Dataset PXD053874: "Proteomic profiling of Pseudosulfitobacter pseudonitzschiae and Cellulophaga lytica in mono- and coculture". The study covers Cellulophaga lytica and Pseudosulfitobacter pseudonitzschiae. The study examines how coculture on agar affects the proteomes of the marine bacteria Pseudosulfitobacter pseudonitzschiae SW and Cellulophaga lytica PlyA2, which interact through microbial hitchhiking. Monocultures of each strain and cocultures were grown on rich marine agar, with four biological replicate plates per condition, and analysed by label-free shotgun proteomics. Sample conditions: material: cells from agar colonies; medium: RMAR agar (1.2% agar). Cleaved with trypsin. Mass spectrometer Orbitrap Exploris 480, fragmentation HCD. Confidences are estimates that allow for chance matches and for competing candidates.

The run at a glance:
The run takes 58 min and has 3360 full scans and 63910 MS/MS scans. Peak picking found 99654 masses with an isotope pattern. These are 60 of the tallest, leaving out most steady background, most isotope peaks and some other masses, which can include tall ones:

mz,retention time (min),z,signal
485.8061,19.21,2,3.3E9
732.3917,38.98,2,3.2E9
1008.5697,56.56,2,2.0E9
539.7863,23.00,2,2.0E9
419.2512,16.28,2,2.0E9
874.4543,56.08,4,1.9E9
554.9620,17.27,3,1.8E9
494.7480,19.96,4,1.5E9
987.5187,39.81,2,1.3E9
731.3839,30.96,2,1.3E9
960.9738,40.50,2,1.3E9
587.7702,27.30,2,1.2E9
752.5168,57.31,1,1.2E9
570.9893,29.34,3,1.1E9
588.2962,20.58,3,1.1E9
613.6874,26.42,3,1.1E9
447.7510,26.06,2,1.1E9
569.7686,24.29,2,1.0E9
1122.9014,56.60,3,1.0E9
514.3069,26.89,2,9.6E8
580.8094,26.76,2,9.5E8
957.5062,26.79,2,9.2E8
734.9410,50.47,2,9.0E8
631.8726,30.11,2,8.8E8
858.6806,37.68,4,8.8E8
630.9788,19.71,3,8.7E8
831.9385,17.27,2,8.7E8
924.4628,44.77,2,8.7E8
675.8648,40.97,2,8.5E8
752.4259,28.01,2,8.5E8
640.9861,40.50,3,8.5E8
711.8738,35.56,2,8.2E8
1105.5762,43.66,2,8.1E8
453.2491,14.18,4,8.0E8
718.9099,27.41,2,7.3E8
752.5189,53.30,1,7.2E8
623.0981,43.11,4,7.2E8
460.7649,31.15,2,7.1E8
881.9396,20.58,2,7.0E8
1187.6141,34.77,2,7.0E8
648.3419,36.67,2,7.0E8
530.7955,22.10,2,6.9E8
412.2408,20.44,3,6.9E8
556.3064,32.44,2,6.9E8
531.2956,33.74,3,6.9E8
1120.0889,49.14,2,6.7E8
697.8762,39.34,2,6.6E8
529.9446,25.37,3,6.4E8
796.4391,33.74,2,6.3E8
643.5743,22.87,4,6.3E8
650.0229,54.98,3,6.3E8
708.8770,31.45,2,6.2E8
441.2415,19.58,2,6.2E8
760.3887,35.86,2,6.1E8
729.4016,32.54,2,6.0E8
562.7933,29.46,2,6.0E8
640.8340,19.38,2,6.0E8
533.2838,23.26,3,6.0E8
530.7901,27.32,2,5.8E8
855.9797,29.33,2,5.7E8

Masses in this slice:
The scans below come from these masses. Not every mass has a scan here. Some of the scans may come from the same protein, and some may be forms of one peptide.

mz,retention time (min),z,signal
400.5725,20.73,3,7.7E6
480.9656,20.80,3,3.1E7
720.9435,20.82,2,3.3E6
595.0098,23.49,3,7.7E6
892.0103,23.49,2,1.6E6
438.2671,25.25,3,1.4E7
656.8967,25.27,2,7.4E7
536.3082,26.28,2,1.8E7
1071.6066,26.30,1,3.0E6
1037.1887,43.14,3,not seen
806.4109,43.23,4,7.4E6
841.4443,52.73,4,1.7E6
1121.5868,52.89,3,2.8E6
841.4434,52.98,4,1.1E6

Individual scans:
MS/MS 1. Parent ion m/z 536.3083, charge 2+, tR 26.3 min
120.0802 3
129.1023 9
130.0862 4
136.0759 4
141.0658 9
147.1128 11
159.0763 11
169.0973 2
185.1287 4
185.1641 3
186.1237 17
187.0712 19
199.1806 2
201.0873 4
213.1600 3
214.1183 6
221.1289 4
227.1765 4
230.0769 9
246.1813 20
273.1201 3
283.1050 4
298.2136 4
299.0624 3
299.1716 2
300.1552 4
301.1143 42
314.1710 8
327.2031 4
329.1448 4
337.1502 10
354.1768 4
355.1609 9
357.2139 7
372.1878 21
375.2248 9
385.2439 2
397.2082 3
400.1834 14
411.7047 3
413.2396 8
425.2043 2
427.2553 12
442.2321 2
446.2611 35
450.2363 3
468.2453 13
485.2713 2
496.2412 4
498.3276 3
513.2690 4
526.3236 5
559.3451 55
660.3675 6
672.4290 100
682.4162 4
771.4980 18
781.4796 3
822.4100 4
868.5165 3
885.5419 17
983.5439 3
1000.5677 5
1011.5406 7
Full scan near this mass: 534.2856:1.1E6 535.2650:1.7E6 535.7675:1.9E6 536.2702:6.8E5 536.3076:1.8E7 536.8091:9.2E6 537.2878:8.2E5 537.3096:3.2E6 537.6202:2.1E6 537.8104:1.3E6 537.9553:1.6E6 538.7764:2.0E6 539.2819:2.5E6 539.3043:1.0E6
Candidate sequences: {"ADNVLIAEVK": "very strong, 99%"}
Protein: Aminoglycoside phosphotransferase (Celly_1374, F0RHT7)
What each peak is: {"y1-18": 129.10, "y1-17": 130.09, "y1": 147.11, "a2": 159.08, "IA internal": 185.13, "VL-28 internal": 185.16, "NV-28 internal": 186.12, "b2": 187.07, "LI-28 internal": 199.18, "AE internal": 201.09, "VL internal": 213.16, "NV internal": 214.12, "LI internal": 227.18, "DN internal": 230.08, "y2": 246.18, "a3": 273.12, "b3-18": 283.11, "LIA internal": 298.21, "AEV internal": 300.16, "b3": 301.11, "IAE internal": 314.17, "NVL internal": 327.20, "DNV internal": 329.14, "y3-18": 357.21, "a4": 372.19, "y3": 375.22, "b4": 400.18, "IAEV internal": 413.24, "LIAE internal": 427.26, "DNVL internal": 442.23, "y4": 446.26, "a5": 485.27, "b5-17": 496.24, "b5": 513.27, "y5": 559.35, "y6": 672.43, "y7": 771.50, "y8-17": 868.52, "y8": 885.54, "y9-17": 983.54, "y9": 1000.57}

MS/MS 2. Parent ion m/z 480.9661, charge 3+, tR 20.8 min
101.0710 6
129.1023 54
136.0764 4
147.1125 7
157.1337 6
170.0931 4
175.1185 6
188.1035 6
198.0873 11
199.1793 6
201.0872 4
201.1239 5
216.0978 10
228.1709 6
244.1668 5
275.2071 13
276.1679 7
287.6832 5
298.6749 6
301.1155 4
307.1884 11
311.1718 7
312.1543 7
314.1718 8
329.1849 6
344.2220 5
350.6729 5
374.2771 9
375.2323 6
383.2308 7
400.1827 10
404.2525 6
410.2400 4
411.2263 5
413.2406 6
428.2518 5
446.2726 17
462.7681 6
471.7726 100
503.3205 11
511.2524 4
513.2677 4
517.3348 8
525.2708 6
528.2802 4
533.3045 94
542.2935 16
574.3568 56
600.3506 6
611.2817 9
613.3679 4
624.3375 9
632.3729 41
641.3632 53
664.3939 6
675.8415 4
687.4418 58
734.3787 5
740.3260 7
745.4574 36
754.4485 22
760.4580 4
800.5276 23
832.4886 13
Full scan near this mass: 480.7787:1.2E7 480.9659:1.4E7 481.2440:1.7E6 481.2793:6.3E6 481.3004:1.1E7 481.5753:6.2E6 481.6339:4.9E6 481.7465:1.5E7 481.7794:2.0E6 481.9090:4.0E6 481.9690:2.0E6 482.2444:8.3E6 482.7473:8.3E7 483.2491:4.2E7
Candidate sequences: {"LKADNVLIAEVKK": "very strong, 99%"}
Protein: Aminoglycoside phosphotransferase (Celly_1374, F0RHT7)
What each peak is: {"y1-18": 129.10, "y1": 147.11, "y2": 275.21, "y5^2": 287.68, "ADN internal": 301.12, "IAE internal": 314.17, "y6^2": 344.22, "y3": 374.28, "ADNV internal": 400.18, "b4-18": 410.24, "b4-17": 411.23, "IAEV internal": 413.24, "b4": 428.25, "y4": 503.32, "b5-17": 525.27, "b5": 542.29, "y5": 574.36, "y11^2": 600.35, "a6": 613.37, "b6-17": 624.34, "b6": 641.36, "y12^2": 664.39, "y6": 687.44, "b7": 754.45, "y7": 800.53}
Another precursor seems to contribute: QSLVSAVTR (2+, m/z 480.78): y1 175.12, b2 216.10, y2 276.17, b3 329.18, y4 446.27, y5 533.30, y6 632.37, y7 745.46, y8 832.49

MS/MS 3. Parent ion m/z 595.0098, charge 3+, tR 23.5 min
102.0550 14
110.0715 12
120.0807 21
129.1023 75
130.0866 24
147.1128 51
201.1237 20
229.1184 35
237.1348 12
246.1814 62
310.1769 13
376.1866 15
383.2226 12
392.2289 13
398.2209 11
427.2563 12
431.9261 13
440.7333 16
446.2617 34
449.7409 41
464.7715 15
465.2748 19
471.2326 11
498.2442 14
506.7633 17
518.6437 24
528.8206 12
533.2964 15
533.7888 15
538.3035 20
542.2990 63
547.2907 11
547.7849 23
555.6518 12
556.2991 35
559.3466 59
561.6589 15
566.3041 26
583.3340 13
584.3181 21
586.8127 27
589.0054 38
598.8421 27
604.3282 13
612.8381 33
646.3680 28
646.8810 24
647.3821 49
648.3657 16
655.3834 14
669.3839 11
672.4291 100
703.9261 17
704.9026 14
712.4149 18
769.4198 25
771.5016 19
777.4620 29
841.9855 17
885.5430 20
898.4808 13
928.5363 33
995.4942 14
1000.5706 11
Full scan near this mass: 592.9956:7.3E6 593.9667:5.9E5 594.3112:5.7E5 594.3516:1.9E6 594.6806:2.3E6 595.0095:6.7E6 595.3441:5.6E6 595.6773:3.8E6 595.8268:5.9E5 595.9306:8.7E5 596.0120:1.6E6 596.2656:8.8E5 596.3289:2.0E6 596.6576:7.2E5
Compared with scan 1, this peptide measures about 711.41 Da heavier. The peaks in common include scan 1's y1, y2, y4, y5, y6, y7, y8 and y9. Shifted by that mass: that scan's b2 to 898.48 (b8 here).
Candidate sequences: {"EANRLKADNVLIAEVK": "very strong, 99%"}
Protein: Aminoglycoside phosphotransferase (Celly_1374, F0RHT7)
What each peak is: {"a1": 102.06, "y1-18": 129.10, "y1-17": 130.09, "y1": 147.11, "EV-28 internal": 201.12, "EV internal": 229.12, "y2": 246.18, "b7-18^2": 383.22, "b7^2": 392.23, "LIAE internal": 427.26, "b8-18^2": 440.73, "y4": 446.26, "b8^2": 449.74, "b4": 471.23, "b9-17^2": 498.24, "b9^2": 506.76, "b10-18^2": 547.29, "b10-17^2": 547.78, "b10^2": 556.30, "y5": 559.35, "b5-18": 566.30, "b5": 584.32, "parent-18^3": 589.01, "b11-17^2": 604.33, "b11^2": 612.84, "b12^2": 669.38, "y6": 672.43, "b13^2": 704.90, "b6": 712.41, "b14^2": 769.42, "y7": 771.50, "y8": 885.54, "b8": 898.48, "b9-17": 995.49, "y9": 1000.57}

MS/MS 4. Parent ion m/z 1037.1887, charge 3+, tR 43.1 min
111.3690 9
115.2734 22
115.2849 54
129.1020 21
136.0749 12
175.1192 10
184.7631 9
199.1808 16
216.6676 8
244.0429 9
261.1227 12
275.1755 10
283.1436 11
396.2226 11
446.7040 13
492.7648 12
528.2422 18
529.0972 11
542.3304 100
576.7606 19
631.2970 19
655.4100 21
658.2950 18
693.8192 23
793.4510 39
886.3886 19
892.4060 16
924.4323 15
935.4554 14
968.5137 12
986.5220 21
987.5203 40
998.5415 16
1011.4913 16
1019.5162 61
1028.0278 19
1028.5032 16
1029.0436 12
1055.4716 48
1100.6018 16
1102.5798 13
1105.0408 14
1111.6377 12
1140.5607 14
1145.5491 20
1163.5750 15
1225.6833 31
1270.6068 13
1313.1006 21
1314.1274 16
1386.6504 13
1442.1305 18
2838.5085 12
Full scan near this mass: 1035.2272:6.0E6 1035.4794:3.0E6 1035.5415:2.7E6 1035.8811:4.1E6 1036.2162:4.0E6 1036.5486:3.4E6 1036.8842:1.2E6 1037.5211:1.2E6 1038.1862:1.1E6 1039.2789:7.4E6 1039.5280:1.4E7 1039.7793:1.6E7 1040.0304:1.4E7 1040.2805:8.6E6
Candidate sequences: {"NHEHIFNYPYAVDNGINLDDILPGLQK": "very strong, 99%"}
Protein: Aminoglycoside phosphotransferase (Celly_1374, F0RHT7)
What each peak is: {"y1-18": 129.10, "imm(Y)": 136.07, "YP internal": 261.12, "y2": 275.18, "PGLQ internal": 396.22, "b7^2": 446.70, "b8^2": 528.24, "y5": 542.33, "b9^2": 576.76, "b5": 631.30, "y6": 655.41, "b10^2": 658.30, "b11^2": 693.82, "b15^2": 886.39, "b7": 892.41, "y9": 998.54, "y19-17^2": 1019.52, "y19^2": 1028.03, "b8": 1055.47, "y10": 1111.64, "y11": 1225.68}

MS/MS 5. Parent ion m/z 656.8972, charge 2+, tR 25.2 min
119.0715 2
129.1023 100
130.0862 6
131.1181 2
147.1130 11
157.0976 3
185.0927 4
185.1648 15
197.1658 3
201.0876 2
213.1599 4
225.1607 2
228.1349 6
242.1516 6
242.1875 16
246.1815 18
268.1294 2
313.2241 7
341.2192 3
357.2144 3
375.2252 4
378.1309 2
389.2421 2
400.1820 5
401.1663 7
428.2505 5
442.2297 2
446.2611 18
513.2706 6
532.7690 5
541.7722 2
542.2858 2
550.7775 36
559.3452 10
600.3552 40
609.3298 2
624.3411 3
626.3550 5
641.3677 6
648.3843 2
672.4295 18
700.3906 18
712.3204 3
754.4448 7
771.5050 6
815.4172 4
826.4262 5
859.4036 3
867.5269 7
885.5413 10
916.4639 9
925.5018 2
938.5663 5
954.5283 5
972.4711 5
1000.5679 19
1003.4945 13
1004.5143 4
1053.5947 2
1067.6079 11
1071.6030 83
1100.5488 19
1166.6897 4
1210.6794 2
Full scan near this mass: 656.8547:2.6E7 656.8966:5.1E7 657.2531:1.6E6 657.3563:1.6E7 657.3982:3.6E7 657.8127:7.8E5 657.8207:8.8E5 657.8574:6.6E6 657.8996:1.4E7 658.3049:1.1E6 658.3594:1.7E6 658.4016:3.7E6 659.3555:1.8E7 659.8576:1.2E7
Compared with scan 2, this peptide measures about 128.10 Da lighter. Shared peaks include that scan's b4, b5, b6, b7 and y1. Moved by the same mass: scan 2's y3 to 246.18 (y2 here), y4 to 375.23 (y3 here), y5 to 446.26 (y4 here), y6 to 559.35 (y5 here), y7 to 672.43 (y6 here).
Candidate sequences: {"LKADNVLIAEVK": "very strong, 99%"}
Protein: Aminoglycoside phosphotransferase (Celly_1374, F0RHT7)
What each peak is: {"y1-18": 129.10, "y1-17": 130.09, "y1": 147.11, "AE internal": 201.09, "b2-17": 225.16, "b2": 242.19, "y2": 246.18, "b3": 313.22, "y3-18": 357.21, "y3": 375.23, "ADNV internal": 400.18, "b4": 428.25, "DNVL internal": 442.23, "y4": 446.26, "b5": 542.29, "y5": 559.35, "y11^2": 600.36, "b6-17": 624.34, "b6": 641.37, "parent-17^2": 648.38, "y6": 672.43, "b7": 754.44, "y7": 771.51, "b8": 867.53, "y8": 885.54, "b9": 938.57, "y9": 1000.57, "y10-18": 1053.59, "b10": 1067.61, "y10": 1071.60, "b11": 1166.69}
Another precursor seems to contribute: VIPSTDPVDLEK (2+, m/z 656.85): b2 213.16, y3 389.24, y6 700.39, y7 815.42, y8 916.46, y9 1003.49, y10 1100.55

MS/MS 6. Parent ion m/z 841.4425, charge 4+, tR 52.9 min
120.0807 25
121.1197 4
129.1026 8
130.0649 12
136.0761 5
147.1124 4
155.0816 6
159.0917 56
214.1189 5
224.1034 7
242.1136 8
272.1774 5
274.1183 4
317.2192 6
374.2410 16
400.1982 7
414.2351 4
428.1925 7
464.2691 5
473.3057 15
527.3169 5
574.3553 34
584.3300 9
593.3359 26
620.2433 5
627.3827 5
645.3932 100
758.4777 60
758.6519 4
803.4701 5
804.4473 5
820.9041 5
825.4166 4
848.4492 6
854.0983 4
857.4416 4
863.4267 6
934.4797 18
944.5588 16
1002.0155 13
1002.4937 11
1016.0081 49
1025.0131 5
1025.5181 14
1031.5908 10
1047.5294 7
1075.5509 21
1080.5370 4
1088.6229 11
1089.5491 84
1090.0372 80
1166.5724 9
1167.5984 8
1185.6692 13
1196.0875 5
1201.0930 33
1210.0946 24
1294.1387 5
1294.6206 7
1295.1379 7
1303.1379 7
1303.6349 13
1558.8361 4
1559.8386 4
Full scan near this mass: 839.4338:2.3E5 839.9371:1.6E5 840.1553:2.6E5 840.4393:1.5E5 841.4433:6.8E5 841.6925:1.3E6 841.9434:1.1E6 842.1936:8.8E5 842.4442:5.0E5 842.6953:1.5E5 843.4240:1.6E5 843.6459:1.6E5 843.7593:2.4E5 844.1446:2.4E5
Candidate sequences: {"KLGDLYLEDGDILLHGDYFPGSWLATVGGLK": "very strong, 99%"}
Protein: Aminoglycoside phosphotransferase (Celly_1374, F0RHT7)
What each peak is: {"imm(F)": 120.08, "y1-18": 129.10, "imm(Y)": 136.08, "y1": 147.11, "PG internal": 155.08, "imm(W)": 159.09, "VGG internal": 214.12, "PGS-18 internal": 224.10, "PGS internal": 242.11, "SW internal": 274.12, "y3": 317.22, "y4": 374.24, "b4": 414.24, "PGSW internal": 428.19, "y9-17^2": 464.27, "y5": 473.31, "b5": 527.32, "y6": 574.36, "y12-18^2": 584.33, "y12^2": 593.34, "y7-18": 627.38, "y7": 645.39, "y8": 758.48, "b7": 803.47, "y16-18^2": 825.42, "b15^2": 848.45, "y24^3": 854.10, "b17^2": 934.48, "y9": 944.56, "b18^2": 1016.01, "y10": 1031.59, "b9": 1047.53, "b19-18^2": 1080.54, "y11": 1088.62, "b19^2": 1089.55, "b21^2": 1166.57, "y12": 1185.67, "b22-18^2": 1201.09, "b22^2": 1210.09, "b23-18^2": 1294.14, "b23-17^2": 1294.62, "b23^2": 1303.14, "b23^2 iso1": 1303.63, "b14": 1558.84, "b14 iso1": 1559.84}

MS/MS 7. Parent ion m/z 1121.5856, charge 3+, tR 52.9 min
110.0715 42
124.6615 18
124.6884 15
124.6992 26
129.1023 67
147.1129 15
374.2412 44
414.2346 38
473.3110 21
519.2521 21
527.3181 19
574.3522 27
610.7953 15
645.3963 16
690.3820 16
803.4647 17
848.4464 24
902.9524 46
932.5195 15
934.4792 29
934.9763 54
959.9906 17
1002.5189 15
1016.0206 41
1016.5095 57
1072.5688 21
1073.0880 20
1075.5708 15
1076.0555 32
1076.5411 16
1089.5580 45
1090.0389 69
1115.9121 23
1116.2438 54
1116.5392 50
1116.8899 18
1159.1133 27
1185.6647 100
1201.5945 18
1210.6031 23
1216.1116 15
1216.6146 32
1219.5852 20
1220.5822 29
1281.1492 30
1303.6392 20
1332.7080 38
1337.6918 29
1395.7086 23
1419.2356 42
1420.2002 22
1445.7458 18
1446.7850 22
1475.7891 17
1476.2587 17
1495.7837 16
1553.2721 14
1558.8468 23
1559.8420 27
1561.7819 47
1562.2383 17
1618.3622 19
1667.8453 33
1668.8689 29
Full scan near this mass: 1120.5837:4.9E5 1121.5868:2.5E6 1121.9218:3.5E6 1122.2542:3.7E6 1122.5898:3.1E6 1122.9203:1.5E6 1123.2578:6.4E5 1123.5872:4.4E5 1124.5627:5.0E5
The same neutral mass as scan 6, in a different charge state and at about the same time. Shared peaks include scan 6's b18^2, b19^2, y1, y4, y5, y6, y7 and y12.
Candidate sequences: {"KLGDLYLEDGDILLHGDYFPGSWLATVGGLK": "very strong, 99%"}
Protein: Aminoglycoside phosphotransferase (Celly_1374, F0RHT7)
What each peak is: {"imm(H)": 110.07, "y1-18": 129.10, "y1": 147.11, "y4": 374.24, "b4": 414.23, "y5": 473.31, "b5": 527.32, "y6": 574.35, "y7": 645.40, "b6": 690.38, "b7": 803.46, "b15^2": 848.45, "y17^2": 902.95, "b8": 932.52, "b17^2": 934.48, "b17^2 iso1": 934.98, "b18^2": 1016.02, "y20^2": 1072.57, "b19^2": 1089.56, "parent-17^3": 1115.91, "parent-17^3 iso1": 1116.24, "y12": 1185.66, "b11-18": 1201.59, "y23^2": 1216.11, "y23^2 iso1": 1216.61, "b11": 1219.59, "b11 iso1": 1220.58, "y13": 1332.71, "b13": 1445.75, "y14": 1495.78, "b14": 1558.85, "b14 iso1": 1559.84, "y16": 1667.85}

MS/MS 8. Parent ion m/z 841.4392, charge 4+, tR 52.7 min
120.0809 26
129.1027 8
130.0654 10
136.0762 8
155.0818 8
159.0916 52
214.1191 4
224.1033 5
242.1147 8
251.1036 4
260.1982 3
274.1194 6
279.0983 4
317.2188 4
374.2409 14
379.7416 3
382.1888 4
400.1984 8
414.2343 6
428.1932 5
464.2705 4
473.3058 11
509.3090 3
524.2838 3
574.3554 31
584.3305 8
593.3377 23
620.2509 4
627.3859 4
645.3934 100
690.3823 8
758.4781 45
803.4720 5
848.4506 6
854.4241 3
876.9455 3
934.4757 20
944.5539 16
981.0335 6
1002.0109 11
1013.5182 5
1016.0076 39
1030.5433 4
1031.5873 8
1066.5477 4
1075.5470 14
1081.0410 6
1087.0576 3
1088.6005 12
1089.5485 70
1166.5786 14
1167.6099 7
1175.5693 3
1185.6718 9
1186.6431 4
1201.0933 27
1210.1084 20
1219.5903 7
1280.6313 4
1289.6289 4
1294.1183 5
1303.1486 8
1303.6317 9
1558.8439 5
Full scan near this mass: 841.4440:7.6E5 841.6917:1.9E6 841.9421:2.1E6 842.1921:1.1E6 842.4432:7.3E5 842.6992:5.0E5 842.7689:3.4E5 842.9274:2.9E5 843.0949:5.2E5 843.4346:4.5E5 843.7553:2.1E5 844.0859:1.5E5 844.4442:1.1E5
The same neutral mass as scan 7, in a different charge state and at about the same time. Recurring here: that scan's b17^2, b18^2, b19^2, y4, y5, y6, y7 and y12.
Candidate sequences: {"KLGDLYLEDGDILLHGDYFPGSWLATVGGLK": "very strong, 99%"}
Protein: Aminoglycoside phosphotransferase (Celly_1374, F0RHT7)
What each peak is: {"imm(F)": 120.08, "y1-18": 129.10, "imm(Y)": 136.08, "PG internal": 155.08, "imm(W)": 159.09, "VGG internal": 214.12, "PGS-18 internal": 224.10, "PGS internal": 242.11, "DY-28 internal": 251.10, "y2": 260.20, "SW internal": 274.12, "DY internal": 279.10, "y3": 317.22, "y4": 374.24, "y8^2": 379.74, "b4": 414.23, "PGSW internal": 428.19, "y9-17^2": 464.27, "y5": 473.31, "b5-18": 509.31, "y6": 574.36, "y12-18^2": 584.33, "y12^2": 593.34, "y7-18": 627.39, "y7": 645.39, "b6": 690.38, "y8": 758.48, "b7": 803.47, "b15^2": 848.45, "b16^2": 876.95, "b17^2": 934.48, "y9": 944.55, "b18^2": 1016.01, "y10": 1031.59, "b19-17^2": 1081.04, "y11": 1088.60, "b19^2": 1089.55, "b21^2": 1166.58, "y12": 1185.67, "b22-18^2": 1201.09, "b22^2": 1210.11, "b11": 1219.59, "y24^2": 1280.63, "b23-18^2": 1294.12, "b23^2": 1303.15, "b14": 1558.84}

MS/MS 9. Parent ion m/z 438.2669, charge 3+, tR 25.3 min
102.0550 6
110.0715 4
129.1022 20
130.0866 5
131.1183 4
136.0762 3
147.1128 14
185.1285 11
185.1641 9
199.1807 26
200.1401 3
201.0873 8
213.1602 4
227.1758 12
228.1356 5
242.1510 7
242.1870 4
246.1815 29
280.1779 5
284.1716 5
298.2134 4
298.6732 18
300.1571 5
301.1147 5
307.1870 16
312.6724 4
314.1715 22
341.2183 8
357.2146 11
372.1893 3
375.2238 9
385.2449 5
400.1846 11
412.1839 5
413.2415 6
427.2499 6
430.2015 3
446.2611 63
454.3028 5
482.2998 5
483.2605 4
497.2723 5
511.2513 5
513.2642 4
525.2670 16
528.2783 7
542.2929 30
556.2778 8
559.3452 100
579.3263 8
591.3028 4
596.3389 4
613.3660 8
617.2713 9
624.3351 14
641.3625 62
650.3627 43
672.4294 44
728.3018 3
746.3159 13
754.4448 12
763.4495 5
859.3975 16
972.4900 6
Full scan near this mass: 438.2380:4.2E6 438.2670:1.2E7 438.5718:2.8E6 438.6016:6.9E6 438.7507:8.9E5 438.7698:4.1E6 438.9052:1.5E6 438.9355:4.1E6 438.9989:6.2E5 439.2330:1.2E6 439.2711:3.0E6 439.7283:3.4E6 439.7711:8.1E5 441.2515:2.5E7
Same neutral mass as scan 5, at another charge and at about the same time. Shared peaks include that scan's b6, b7, y1, y2, y3, y4, y5 and y6.
Candidate sequences: {"LKADNVLIAEVK": "very strong, 99%"}
Protein: Aminoglycoside phosphotransferase (Celly_1374, F0RHT7)
What each peak is: {"imm(E)": 102.06, "y1-18": 129.10, "y1-17": 130.09, "y1": 147.11, "IA internal": 185.13, "VL-28 internal": 185.16, "LI-28 internal": 199.18, "KA internal": 200.14, "AE internal": 201.09, "VL internal": 213.16, "LI internal": 227.18, "b2": 242.19, "y2": 246.18, "y5^2": 280.18, "LIA internal": 298.21, "AEV internal": 300.16, "ADN internal": 301.11, "b6-17^2": 312.67, "IAE internal": 314.17, "y3-18": 357.21, "y3": 375.22, "ADNV internal": 400.18, "IAEV internal": 413.24, "y4": 446.26, "b5-17": 525.27, "b5": 542.29, "y5": 559.35, "a6": 613.37, "b6-17": 624.34, "b6": 641.36, "y6": 672.43, "b7": 754.44}

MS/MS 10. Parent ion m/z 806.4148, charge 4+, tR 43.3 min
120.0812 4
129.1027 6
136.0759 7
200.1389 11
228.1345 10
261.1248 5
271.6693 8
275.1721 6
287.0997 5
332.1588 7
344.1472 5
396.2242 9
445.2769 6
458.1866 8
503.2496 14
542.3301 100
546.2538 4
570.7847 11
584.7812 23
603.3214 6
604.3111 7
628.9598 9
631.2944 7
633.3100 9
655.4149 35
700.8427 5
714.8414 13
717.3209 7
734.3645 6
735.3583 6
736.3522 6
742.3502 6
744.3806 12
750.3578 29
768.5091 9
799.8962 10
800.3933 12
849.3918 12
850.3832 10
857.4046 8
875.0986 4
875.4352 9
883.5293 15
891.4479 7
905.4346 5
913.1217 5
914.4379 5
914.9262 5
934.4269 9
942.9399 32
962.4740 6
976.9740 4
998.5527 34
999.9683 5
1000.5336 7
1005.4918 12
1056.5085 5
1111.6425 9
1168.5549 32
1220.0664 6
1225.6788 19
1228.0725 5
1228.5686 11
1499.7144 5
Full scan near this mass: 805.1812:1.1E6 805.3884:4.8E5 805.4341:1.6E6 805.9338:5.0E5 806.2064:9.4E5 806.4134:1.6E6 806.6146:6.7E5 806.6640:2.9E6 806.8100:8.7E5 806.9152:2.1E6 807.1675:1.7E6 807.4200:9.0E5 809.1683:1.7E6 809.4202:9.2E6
Against scan 4, this peptide measures about 113.09 Da heavier. Shared peaks include that scan's y2, y5, y6, y9, y10 and y11. Shifted by that mass, divided by the ion's charge: scan 4's b5 to 744.38 (b6 here), b7 to 1005.49 (b8 here), b7^2 to 503.25 (b8^2 here), b8 to 1168.55 (b9 here), b8^2 to 584.78 (b9^2 here).
Candidate sequences: {"LNHEHIFNYPYAVDNGINLDDILPGLQK": "very strong, 99%"}
Protein: Aminoglycoside phosphotransferase (Celly_1374, F0RHT7)
What each peak is: {"imm(F)": 120.08, "y1-18": 129.10, "imm(Y)": 136.08, "a2": 200.14, "b2": 228.13, "YP internal": 261.12, "y5^2": 271.67, "y2": 275.17, "DNG internal": 287.10, "PYA internal": 332.16, "LDD internal": 344.15, "PGLQ internal": 396.22, "y4": 445.28, "NLDD internal": 458.19, "b8^2": 503.25, "y5": 542.33, "PYAVD internal": 546.25, "b9^2": 584.78, "b16^3": 628.96, "b5": 631.29, "b10^2": 633.31, "y6": 655.41, "b11^2": 714.84, "b6": 744.38, "b12^2": 750.36, "b13^2": 799.90, "b13^2 iso1": 800.39, "b14^2": 857.40, "y8": 883.53, "b7": 891.45, "b15^2": 914.44, "b16-17^2": 934.43, "b16^2": 942.94, "y9": 998.55, "b8": 1005.49, "b18^2": 1056.51, "y10": 1111.64, "b9": 1168.55, "y11": 1225.68, "b21^2": 1228.07, "b21^2 iso1": 1228.57, "b12": 1499.71}

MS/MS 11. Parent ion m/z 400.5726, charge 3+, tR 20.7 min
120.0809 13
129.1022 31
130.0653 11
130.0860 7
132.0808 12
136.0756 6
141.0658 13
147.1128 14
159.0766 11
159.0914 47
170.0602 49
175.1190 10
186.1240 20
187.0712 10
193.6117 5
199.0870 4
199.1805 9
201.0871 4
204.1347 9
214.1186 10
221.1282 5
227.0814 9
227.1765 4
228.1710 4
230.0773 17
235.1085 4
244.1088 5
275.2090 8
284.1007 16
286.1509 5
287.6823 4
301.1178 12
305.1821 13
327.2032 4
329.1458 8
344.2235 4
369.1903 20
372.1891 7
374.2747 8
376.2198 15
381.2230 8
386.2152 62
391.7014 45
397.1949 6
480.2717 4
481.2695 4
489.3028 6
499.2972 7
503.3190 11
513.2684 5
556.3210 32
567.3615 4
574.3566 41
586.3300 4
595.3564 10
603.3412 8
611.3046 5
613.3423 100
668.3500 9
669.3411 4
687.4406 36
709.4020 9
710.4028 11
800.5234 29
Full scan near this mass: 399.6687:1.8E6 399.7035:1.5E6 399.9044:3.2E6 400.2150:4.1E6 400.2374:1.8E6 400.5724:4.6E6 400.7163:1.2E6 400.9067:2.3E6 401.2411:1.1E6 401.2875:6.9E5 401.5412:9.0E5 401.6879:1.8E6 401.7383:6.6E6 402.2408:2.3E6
Compared with scan 1, the neutral mass is about 128.09 Da heavier. Recurring here: that scan's b2, b3, b5 and y1. Shifted by that mass: that scan's y2 to 374.27 (y3 here), y3 to 503.32 (y4 here), y4 to 574.36 (y5 here), y5 to 687.44 (y6 here), y6 to 800.52 (y7 here).
Candidate sequences: {"ADNVLIAEVKK": "very strong, 99%"}
Protein: Aminoglycoside phosphotransferase (Celly_1374, F0RHT7)
What each peak is: {"y1-18": 129.10, "y1-17": 130.09, "y1": 147.11, "a2": 159.08, "b2": 187.07, "y2": 275.21, "y5^2": 287.68, "b3": 301.12, "NVL internal": 327.20, "DNV internal": 329.15, "y6^2": 344.22, "y3": 374.27, "y4": 503.32, "b5": 513.27, "y10-17^2": 556.32, "y5": 574.36, "y6": 687.44, "y7": 800.52}
Another precursor seems to contribute: ERLPVNLATGK (3+, m/z 399.90): y2 204.13, b2 286.15, y3 305.18, y4 376.22, y5 489.30, b5 595.36, b6 709.40

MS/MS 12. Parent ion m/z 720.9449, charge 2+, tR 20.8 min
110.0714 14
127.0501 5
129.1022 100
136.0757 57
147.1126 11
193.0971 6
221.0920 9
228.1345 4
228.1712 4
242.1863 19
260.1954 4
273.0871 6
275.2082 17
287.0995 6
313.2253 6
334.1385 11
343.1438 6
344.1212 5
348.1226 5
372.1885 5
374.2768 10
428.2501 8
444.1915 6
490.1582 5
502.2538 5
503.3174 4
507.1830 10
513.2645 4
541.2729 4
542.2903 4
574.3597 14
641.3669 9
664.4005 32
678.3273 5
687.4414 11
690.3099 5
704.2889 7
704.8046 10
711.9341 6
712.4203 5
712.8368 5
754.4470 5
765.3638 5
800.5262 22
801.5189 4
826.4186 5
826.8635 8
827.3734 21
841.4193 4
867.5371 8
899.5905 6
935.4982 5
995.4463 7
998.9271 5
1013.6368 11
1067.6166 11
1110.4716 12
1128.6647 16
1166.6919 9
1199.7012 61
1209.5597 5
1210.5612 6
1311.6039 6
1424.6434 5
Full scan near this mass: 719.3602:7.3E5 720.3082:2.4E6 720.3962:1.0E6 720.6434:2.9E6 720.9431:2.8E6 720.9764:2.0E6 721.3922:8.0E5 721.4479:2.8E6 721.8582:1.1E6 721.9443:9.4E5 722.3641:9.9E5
Same neutral mass as scan 2, at another charge and at about the same time. The peaks in common include that scan's y1, y2, y3, y4, y5, y6, y7 and y12^2.
Candidate sequences: {"LKADNVLIAEVKK": "very strong, 99%"}
Protein: Aminoglycoside phosphotransferase (Celly_1374, F0RHT7)
What each peak is: {"y1-18": 129.10, "y1": 147.11, "VK internal": 228.17, "b2": 242.19, "y2": 275.21, "b3": 313.23, "y3": 374.28, "b4": 428.25, "y4": 503.32, "b5": 542.29, "y5": 574.36, "b6": 641.37, "y12^2": 664.40, "y6": 687.44, "parent-18^2": 711.93, "parent-17^2": 712.42, "b7": 754.45, "y7": 800.53, "b8": 867.54, "y8": 899.59, "y9": 1013.64, "b10": 1067.62, "y10": 1128.66, "b11": 1166.69, "y11": 1199.70}

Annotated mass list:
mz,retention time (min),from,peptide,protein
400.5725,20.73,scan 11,ADNVLIAEVKK,Aminoglycoside phosphotransferase (F0RHT7)
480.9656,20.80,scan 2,LKADNVLIAEVKK,Aminoglycoside phosphotransferase (F0RHT7)
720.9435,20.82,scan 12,LKADNVLIAEVKK,Aminoglycoside phosphotransferase (F0RHT7)
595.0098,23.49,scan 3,EANRLKADNVLIAEVK,Aminoglycoside phosphotransferase (F0RHT7)
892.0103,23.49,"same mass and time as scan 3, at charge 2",EANRLKADNVLIAEVK,Aminoglycoside phosphotransferase (F0RHT7)
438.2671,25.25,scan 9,LKADNVLIAEVK,Aminoglycoside phosphotransferase (F0RHT7)
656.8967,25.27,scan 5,LKADNVLIAEVK,Aminoglycoside phosphotransferase (F0RHT7)
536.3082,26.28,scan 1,ADNVLIAEVK,Aminoglycoside phosphotransferase (F0RHT7)
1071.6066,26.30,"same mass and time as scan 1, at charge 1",ADNVLIAEVK,Aminoglycoside phosphotransferase (F0RHT7)
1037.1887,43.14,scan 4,NHEHIFNYPYAVDNGINLDDILPGLQK,Aminoglycoside phosphotransferase (F0RHT7)
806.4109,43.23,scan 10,LNHEHIFNYPYAVDNGINLDDILPGLQK,Aminoglycoside phosphotransferase (F0RHT7)
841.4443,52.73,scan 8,KLGDLYLEDGDILLHGDYFPGSWLATVGGLK,Aminoglycoside phosphotransferase (F0RHT7)
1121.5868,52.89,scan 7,KLGDLYLEDGDILLHGDYFPGSWLATVGGLK,Aminoglycoside phosphotransferase (F0RHT7)
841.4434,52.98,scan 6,KLGDLYLEDGDILLHGDYFPGSWLATVGGLK,Aminoglycoside phosphotransferase (F0RHT7)

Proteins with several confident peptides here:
- Scans 1, 2, 3, 4, 5, 6, 7, 8, 9, 10, 11 and 12: 8 peptides of Aminoglycoside phosphotransferase (Celly_1374, F0RHT7). These scans cover residues 163-237 of its 328 residues.